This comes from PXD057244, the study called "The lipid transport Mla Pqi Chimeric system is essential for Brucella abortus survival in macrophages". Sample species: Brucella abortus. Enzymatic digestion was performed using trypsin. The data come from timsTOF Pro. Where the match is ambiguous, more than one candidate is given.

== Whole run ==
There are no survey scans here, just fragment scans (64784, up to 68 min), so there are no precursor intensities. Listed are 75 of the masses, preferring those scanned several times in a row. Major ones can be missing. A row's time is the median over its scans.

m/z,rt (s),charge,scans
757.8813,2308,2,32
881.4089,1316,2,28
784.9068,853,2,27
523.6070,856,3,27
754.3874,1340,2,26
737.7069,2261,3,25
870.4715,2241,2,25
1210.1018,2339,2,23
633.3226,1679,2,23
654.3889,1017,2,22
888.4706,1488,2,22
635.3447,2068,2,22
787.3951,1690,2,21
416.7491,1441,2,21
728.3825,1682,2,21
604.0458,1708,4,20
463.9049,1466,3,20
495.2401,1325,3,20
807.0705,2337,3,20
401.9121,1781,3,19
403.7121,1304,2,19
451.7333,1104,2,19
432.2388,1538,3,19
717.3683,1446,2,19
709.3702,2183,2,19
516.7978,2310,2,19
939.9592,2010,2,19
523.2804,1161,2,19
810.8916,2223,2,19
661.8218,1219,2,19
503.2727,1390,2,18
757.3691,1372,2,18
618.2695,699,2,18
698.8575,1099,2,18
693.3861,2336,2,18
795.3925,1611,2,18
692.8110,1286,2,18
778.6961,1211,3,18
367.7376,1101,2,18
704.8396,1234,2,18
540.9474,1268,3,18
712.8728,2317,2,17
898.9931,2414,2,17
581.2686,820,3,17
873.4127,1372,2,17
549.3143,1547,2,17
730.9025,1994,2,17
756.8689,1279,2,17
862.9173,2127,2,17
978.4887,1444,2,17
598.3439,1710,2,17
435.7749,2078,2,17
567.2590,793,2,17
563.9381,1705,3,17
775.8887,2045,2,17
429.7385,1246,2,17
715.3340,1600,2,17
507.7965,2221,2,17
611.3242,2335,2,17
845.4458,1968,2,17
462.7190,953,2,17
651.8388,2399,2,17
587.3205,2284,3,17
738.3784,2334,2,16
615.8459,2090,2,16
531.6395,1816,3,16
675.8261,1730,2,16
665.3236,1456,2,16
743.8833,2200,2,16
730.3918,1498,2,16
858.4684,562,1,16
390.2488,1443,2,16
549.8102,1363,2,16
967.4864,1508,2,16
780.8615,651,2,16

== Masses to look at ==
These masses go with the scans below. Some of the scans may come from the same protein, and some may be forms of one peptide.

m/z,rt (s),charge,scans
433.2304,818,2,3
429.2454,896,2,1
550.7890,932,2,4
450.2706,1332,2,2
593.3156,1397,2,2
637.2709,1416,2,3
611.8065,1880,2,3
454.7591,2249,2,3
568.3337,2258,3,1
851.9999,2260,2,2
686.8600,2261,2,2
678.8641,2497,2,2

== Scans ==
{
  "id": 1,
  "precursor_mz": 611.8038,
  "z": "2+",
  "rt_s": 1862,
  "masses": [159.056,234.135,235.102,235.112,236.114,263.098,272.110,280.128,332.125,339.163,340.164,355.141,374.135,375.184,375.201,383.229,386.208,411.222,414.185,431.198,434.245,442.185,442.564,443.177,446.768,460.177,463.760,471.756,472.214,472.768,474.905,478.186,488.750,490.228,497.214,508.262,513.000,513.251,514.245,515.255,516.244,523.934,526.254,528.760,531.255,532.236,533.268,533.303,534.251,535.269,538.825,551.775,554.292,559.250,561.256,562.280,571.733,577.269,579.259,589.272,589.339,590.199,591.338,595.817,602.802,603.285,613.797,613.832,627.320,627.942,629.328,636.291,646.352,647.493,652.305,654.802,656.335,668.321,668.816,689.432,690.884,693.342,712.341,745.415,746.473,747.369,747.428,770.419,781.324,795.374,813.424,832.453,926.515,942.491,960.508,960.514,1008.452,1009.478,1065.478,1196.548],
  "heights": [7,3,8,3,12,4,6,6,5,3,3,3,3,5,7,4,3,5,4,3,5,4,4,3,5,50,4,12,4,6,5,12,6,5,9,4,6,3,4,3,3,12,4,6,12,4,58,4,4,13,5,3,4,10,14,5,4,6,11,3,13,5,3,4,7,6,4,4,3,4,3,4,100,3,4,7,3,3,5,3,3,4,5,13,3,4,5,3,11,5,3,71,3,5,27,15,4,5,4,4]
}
Annotated peaks:
375.201: y3
533.268: y5
646.352: y6
745.415: y7
832.453: y8
960.508: y9
554.292: y10^2
263.098: b2
478.186: b4
577.269: b5
747.369: b7
515.255: y5-H2O
516.244: y5-NH3
629.328: y6-NH3
942.491: y9-H2O
471.756: y9-H2O^2
374.135: b3-NH3
460.177: b4-H2O
559.250: b5-H2O
235.112: a2
602.802: prec-H2O^2
603.285: prec-NH3^2
Proposed peptide: DFQSVIGTEAR
Reliability: 99%

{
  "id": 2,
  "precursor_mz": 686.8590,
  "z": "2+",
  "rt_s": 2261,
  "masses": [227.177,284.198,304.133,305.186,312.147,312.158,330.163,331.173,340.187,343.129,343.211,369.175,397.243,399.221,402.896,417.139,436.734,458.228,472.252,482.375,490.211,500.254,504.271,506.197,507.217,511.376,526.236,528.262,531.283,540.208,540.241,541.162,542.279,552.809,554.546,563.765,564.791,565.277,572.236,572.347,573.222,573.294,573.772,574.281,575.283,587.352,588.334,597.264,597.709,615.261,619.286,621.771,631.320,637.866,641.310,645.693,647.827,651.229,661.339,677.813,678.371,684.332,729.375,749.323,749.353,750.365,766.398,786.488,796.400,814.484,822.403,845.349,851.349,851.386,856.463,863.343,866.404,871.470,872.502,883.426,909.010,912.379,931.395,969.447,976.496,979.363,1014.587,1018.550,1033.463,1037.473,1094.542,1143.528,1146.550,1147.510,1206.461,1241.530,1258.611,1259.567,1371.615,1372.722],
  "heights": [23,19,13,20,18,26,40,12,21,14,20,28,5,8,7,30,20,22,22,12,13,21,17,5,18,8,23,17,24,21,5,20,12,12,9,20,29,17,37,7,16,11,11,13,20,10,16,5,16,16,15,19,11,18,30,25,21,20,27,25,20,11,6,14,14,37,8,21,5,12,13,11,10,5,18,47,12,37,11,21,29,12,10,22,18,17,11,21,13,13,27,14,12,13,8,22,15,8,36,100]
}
Annotated peaks:
343.211: y3
472.252: y4
619.286: y5
863.343: y7
1033.463: y9
1146.550: y10
573.772: y10^2
227.177: b2
684.332: y6-CH4SO
845.349: y7-H2O
1372.722: prec
Proposed peptide: LLLGLDEM[+15.9949]EAPR
Reliability: 90%

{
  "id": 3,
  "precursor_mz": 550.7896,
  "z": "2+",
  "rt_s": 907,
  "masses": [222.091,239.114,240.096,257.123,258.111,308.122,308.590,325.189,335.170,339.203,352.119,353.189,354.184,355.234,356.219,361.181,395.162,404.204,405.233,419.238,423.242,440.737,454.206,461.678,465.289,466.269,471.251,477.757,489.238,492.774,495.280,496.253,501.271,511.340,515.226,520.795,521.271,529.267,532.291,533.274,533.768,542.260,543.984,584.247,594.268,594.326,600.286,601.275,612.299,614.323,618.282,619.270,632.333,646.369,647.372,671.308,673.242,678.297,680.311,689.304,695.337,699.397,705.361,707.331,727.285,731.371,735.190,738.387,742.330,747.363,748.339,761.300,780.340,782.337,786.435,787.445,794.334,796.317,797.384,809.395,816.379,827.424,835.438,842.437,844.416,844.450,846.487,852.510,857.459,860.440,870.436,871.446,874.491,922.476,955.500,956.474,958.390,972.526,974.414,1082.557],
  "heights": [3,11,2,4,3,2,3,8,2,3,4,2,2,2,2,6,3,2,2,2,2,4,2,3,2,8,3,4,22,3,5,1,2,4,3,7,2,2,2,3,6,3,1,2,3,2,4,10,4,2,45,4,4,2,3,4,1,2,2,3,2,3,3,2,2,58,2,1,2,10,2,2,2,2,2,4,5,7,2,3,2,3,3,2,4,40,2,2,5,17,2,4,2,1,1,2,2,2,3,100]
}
Annotated peaks:
361.181: y3
489.238: y4
618.282: y5
731.371: y6
844.450: y7
257.123: b2
827.424: y7-NH3
477.757: y8-H2O^2
239.114: b2-H2O
240.096: b2-NH3
465.289: b4-H2O
466.269: b4-NH3
594.326: b5-H2O
355.234: internal QIL
356.219: internal ILE
Proposed peptide: QQILEQEGR
Reliability: 99%

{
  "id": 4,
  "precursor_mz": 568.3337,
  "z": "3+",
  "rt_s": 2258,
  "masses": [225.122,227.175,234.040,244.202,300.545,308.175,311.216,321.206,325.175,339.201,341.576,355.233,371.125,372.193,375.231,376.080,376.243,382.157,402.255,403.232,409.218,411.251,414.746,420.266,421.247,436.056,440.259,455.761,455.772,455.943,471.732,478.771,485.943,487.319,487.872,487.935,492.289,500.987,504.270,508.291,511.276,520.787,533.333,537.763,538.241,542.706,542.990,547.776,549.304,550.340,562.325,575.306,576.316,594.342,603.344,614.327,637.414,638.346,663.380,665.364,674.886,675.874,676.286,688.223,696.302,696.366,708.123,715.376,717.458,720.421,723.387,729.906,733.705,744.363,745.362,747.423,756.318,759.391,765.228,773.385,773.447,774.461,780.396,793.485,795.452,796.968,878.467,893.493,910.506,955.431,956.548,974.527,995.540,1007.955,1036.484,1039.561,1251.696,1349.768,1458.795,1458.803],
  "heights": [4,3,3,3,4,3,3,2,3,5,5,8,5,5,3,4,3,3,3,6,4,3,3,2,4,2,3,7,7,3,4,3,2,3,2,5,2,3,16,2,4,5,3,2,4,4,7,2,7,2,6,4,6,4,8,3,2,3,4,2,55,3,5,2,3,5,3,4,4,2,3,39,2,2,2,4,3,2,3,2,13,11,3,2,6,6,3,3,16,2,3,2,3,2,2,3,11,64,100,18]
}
Annotated peaks:
375.231: y3
504.270: y4
603.344: y5
773.447: y7
910.506: y8
455.761: y8^2
1039.561: y9
1251.696: y11
674.886: y12^2
795.452: y14^2
227.175: b2
355.233: b3
793.485: b7
893.493: y8-NH3
511.276: y9-H2O^2
1458.803: y13-H2O
729.906: y13-H2O^2
562.325: prec-H2O^3
339.201: internal LQP
576.316: internal PLVEH
Proposed peptide: ILQPLVEHGLVETVR
Reliability: 99%

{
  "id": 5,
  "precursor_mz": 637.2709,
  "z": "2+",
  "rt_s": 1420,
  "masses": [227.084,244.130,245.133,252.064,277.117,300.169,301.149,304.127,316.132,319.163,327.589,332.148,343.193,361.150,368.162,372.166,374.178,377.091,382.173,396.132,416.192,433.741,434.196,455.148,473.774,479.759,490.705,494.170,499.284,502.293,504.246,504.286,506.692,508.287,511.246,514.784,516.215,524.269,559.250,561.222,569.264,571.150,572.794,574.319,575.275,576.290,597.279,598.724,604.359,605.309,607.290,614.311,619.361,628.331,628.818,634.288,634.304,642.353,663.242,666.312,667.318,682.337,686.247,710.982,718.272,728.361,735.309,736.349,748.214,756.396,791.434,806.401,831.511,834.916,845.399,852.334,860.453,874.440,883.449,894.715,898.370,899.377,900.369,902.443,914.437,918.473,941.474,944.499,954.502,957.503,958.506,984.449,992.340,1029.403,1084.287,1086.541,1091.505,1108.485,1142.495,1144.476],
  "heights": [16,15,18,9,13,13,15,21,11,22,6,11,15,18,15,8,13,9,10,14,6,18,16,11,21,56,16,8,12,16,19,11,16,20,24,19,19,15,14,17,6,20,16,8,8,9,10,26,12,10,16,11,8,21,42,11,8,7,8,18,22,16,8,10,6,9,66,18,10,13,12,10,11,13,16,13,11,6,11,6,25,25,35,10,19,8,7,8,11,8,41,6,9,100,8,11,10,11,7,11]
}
Annotated peaks:
319.163: y3
504.246: y5
575.275: y6
735.309: y7
368.162: y7^2
898.370: y8
1029.403: y9
1142.495: y10
245.133: b2
301.149: y3-H2O
718.272: y7-NH3
506.692: y9-NH3^2
899.377: y8 13C
Proposed peptide: MLMYC[+57.0215]AANDGK
Reliability: 99%

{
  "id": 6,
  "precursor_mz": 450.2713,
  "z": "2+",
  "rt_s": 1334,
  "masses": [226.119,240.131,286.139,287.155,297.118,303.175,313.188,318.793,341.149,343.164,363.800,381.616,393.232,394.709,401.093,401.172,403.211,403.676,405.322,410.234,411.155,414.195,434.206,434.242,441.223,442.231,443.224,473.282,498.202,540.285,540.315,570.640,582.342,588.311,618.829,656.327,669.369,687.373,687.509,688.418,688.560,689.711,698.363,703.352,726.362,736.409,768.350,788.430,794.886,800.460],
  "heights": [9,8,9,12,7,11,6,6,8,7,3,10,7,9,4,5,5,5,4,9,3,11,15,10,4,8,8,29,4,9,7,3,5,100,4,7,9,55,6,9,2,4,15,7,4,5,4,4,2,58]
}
Annotated peaks:
303.175: y3
473.282: y5
588.311: y6
687.373: y7
800.460: y8
669.369: y7-H2O
286.139: internal VDA
Proposed peptide: VLVDAVGAR
Reliability: 99%

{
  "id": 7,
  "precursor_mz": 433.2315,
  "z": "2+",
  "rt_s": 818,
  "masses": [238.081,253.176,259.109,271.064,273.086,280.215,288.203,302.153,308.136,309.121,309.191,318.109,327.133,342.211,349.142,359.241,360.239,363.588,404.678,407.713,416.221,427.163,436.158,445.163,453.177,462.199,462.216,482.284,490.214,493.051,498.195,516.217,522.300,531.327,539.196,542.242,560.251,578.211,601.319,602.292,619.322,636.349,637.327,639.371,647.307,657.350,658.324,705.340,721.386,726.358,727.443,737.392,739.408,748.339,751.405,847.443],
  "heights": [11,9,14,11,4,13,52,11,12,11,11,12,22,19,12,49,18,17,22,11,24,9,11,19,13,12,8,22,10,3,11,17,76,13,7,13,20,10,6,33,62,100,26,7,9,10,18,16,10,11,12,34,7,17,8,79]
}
Annotated peaks:
288.203: y2
359.241: y3
522.300: y4
636.349: y5
737.392: y6
342.211: y3-NH3
619.322: y5-NH3
327.133: b3-NH3
560.251: b5-H2O
Proposed peptide: QTNYAIR
Reliability: 99%

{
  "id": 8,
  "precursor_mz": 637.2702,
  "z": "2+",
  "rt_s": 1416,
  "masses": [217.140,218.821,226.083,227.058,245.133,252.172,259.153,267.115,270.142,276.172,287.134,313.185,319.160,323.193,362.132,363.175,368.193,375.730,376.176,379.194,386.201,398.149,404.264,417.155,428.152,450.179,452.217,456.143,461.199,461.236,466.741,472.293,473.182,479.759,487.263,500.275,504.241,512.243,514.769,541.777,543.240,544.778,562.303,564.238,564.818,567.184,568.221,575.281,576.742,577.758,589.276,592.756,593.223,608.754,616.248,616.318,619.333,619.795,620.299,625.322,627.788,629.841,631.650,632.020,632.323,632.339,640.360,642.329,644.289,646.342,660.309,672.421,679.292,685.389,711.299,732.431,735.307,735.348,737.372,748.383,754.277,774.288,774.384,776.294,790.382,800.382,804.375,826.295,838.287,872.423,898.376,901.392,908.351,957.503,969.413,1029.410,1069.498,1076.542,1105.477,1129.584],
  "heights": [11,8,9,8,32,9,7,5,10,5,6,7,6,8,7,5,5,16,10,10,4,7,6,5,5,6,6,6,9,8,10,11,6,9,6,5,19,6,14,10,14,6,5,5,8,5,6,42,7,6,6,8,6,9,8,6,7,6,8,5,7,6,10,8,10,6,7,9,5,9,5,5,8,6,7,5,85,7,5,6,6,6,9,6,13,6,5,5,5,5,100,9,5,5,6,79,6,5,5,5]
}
The same precursor as scan 5 and at about the same time. Shared peaks include scan 5's b2, y3, y5, y6, y7, y8 and y9.
Annotated peaks:
319.160: y3
504.241: y5
575.281: y6
735.307: y7
898.376: y8
1029.410: y9
245.133: b2
376.176: b3
217.140: a2
417.155: internal C[+57.0215]AAN
Proposed peptide: MLMYC[+57.0215]AANDGK
Reliability: 99%

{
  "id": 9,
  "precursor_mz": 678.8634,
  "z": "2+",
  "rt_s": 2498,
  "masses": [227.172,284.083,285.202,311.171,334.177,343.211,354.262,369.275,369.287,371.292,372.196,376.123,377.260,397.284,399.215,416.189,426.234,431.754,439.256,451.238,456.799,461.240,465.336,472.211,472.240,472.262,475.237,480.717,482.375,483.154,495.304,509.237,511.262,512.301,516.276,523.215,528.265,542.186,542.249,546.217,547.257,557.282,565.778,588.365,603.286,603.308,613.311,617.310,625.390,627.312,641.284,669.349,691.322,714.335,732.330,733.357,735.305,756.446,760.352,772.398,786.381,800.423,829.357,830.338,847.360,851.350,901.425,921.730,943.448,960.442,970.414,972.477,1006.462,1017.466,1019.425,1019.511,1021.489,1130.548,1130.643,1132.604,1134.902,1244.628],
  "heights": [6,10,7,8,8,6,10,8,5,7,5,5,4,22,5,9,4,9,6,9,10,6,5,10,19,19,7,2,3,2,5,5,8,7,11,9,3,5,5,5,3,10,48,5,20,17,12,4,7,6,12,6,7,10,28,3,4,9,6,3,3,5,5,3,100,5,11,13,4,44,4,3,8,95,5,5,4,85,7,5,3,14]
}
Relative to scan 2, this peptide measures about 15.99 Da lighter. Recurring here: scan 2's b2 and y3. Moved by the same mass, divided by the ion's charge: that scan's y5 to 603.286, y7 to 847.360, y9 to 1017.466, y10 to 1130.548, y10^2 to 565.778.
Annotated peaks:
343.211: y3
603.286: y5
732.330: y6
847.360: y7
960.442: y8
480.717: y8^2
1017.466: y9
509.237: y9^2
1130.548: y10
565.778: y10^2
227.172: b2
397.284: b4
625.390: b6
714.335: y6-H2O
829.357: y7-H2O
830.338: y7-NH3
472.211: y8-NH3^2
613.311: y11-H2O^2
369.287: a4
Proposed peptide: LLLGLDEMEAPR
Reliability: 99%

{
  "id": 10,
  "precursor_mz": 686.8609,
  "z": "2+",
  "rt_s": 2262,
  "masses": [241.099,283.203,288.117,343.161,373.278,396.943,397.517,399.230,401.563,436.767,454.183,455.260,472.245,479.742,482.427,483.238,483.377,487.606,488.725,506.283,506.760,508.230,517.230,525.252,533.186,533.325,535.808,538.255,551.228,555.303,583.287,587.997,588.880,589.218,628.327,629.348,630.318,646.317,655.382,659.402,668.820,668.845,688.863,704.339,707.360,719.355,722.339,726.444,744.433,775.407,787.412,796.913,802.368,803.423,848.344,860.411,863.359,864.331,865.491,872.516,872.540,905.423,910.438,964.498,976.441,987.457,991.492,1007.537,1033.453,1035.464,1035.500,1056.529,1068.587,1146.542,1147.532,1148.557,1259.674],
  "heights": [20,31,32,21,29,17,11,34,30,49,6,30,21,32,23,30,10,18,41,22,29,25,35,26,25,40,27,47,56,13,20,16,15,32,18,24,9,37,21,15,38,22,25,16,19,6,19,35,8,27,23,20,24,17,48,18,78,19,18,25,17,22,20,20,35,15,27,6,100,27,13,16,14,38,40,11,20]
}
Same precursor as scan 2 and at about the same time. Shared peaks include that scan's y4, y7, y9 and y10.
Annotated peaks:
472.245: y4
863.359: y7
976.441: y8
488.725: y8^2
1033.453: y9
517.230: y9^2
1146.542: y10
630.318: y11^2
508.230: y9-H2O^2
Proposed peptide: LLLGLDEM[+15.9949]EAPR
Reliability: 99%

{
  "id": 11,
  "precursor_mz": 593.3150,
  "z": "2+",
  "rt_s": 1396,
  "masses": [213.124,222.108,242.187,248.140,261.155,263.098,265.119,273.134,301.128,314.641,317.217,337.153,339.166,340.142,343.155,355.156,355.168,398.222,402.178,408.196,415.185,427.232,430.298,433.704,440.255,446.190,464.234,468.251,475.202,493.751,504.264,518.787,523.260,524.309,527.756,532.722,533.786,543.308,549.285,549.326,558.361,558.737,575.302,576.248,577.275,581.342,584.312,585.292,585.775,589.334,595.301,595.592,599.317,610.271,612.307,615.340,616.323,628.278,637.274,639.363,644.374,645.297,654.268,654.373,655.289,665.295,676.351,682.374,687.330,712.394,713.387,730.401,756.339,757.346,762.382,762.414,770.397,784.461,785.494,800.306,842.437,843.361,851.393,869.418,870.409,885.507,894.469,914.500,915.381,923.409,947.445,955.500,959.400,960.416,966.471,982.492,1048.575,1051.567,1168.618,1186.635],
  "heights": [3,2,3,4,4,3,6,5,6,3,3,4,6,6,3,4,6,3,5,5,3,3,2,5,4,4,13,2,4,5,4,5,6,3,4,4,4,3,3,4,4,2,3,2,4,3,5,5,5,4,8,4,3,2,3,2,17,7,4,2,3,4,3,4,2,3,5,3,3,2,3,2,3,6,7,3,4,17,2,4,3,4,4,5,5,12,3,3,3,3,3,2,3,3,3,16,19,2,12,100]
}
Annotated peaks:
317.217: y3
430.298: y4
558.361: y5
784.461: y7
885.507: y8
1048.575: y9
301.128: b2
402.178: b3
628.278: b5
314.641: b5^2
756.339: b6
869.418: b7
982.492: b8
610.271: b5-H2O
851.393: b7-H2O
273.134: a2
584.312: prec-H2O^2
Proposed peptide: HYTPEQLIGK
Reliability: 99%

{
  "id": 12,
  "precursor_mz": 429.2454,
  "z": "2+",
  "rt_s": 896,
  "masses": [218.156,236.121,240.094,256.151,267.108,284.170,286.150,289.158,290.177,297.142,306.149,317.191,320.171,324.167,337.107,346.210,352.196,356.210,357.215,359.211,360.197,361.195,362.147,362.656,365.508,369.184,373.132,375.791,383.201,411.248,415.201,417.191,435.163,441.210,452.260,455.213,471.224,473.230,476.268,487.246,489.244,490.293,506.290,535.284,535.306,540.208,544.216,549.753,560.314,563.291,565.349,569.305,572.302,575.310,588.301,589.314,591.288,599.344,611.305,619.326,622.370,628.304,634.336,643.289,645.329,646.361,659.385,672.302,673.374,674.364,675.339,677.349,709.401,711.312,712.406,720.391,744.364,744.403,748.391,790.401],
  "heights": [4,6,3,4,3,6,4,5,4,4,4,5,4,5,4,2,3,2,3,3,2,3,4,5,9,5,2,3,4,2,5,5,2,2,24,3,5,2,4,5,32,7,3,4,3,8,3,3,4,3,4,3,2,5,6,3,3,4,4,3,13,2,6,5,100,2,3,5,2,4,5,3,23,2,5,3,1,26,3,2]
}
Annotated peaks:
289.158: y3
360.197: y4
489.244: y5
588.301: y6
645.329: y7
744.403: y8
471.224: y5-H2O
236.121: y5-H2O^2
286.150: y6-NH3^2
628.304: y7-NH3
Proposed peptide: IVGVEAGGR
Reliability: 99%

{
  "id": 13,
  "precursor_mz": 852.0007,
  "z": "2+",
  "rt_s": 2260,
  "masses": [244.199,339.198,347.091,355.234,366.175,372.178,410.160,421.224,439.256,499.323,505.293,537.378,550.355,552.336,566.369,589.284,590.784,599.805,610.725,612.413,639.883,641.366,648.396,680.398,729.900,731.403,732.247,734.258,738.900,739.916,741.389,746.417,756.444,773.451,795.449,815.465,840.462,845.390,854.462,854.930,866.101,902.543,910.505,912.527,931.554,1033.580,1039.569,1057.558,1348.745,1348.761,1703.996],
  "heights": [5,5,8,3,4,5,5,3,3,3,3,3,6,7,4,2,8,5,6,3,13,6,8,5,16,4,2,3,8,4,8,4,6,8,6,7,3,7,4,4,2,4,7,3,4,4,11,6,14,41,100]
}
The same neutral mass as scan 4, in a different charge state and at about the same time. Shared peaks include scan 4's b3, y7, y8, y9 and y14^2.
Annotated peaks:
773.451: y7
910.505: y8
1039.569: y9
1348.761: y12
738.900: y13^2
795.449: y14^2
355.234: b3
729.900: y13-H2O^2
912.527: b8-H2O
366.175: internal VEH
439.256: internal PLVE
Proposed peptide: ILQPLVEHGLVETVR
Reliability: 90%

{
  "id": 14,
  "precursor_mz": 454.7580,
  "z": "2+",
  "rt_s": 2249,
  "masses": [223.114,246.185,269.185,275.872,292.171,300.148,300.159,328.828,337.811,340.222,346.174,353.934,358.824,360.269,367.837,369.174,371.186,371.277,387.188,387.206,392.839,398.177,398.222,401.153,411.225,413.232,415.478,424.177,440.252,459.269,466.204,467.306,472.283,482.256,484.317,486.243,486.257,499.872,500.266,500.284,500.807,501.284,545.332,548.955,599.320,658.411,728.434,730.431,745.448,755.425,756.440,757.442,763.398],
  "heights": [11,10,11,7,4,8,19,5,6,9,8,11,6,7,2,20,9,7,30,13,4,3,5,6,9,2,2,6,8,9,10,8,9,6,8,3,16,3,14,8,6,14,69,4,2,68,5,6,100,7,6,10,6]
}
Annotated peaks:
246.185: y2
545.332: y5
658.411: y6
745.448: y7
346.174: b3-H2O
387.188: internal SIAD
Proposed peptide: YSIADLVK
Reliability: 95%

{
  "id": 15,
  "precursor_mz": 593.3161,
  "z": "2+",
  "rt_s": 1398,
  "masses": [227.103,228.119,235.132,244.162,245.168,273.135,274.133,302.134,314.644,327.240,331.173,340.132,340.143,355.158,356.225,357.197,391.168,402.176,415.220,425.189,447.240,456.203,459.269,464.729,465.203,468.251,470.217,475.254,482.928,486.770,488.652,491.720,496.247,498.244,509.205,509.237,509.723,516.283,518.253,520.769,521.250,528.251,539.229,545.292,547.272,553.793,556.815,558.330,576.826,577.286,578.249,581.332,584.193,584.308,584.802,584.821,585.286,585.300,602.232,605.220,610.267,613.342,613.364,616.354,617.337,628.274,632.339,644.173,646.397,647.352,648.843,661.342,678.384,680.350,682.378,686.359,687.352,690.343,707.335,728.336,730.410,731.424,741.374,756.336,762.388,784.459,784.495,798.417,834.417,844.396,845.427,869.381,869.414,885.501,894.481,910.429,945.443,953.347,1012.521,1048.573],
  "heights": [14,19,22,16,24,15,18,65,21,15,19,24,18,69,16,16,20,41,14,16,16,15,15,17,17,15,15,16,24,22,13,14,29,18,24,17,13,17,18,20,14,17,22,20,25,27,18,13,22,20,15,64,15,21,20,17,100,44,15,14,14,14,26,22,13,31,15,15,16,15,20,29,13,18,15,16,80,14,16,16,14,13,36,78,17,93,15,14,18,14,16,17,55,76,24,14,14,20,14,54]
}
The same precursor as scan 11 and at about the same time. Recurring here: scan 11's b3, b5, b5^2, b6, b7, y7, y8 and y9.
Annotated peaks:
784.459: y7
885.501: y8
1048.573: y9
402.176: b3
628.274: b5
314.644: b5^2
756.336: b6
869.414: b7
516.283: y9-NH3^2
610.267: b5-H2O
273.135: a2
728.336: a6
584.308: prec-H2O^2
584.802: prec-NH3^2
581.332: internal PEQLI
Proposed peptide: HYTPEQLIGK
Reliability: 99%

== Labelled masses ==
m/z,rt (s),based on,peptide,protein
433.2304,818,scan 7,QTNYAIR,RrF2 family protein (Q577W2)
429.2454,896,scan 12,IVGVEAGGR,trpB
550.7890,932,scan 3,QQILEQEGR,trpB
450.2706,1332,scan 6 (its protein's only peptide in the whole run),VLVDAVGAR,cls (rests on one peptide)
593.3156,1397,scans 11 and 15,HYTPEQLIGK,csaA
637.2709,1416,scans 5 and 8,MLMYC[+57.0215]AANDGK,RrF2 family protein (Q577W2)
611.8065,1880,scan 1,DFQSVIGTEAR,trpB
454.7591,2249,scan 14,YSIADLVK,RrF2 family protein (Q577W2)
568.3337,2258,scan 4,ILQPLVEHGLVETVR,RrF2 family protein (Q577W2)
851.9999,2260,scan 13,ILQPLVEHGLVETVR,RrF2 family protein (Q577W2)
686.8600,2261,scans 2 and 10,LLLGLDEM[+15.9949]EAPR,RrF2 family protein (Q577W2)
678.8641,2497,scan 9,LLLGLDEMEAPR,RrF2 family protein (Q577W2)

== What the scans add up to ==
- Scans 1, 3 and 12: 3 peptides of Tryptophan synthase beta chain (trpB, Q57AF0). These scans cover residues 215-234 and 264-272 of its 406 residues.
- Scans 2, 4, 5, 7, 8, 9, 10, 13 and 14: 5 peptides of RrF2 family protein (BruAb2_0662, Q577W2). These scans cover residues 6-23, 44-58, 125-132 and 139-150 of its 153 residues.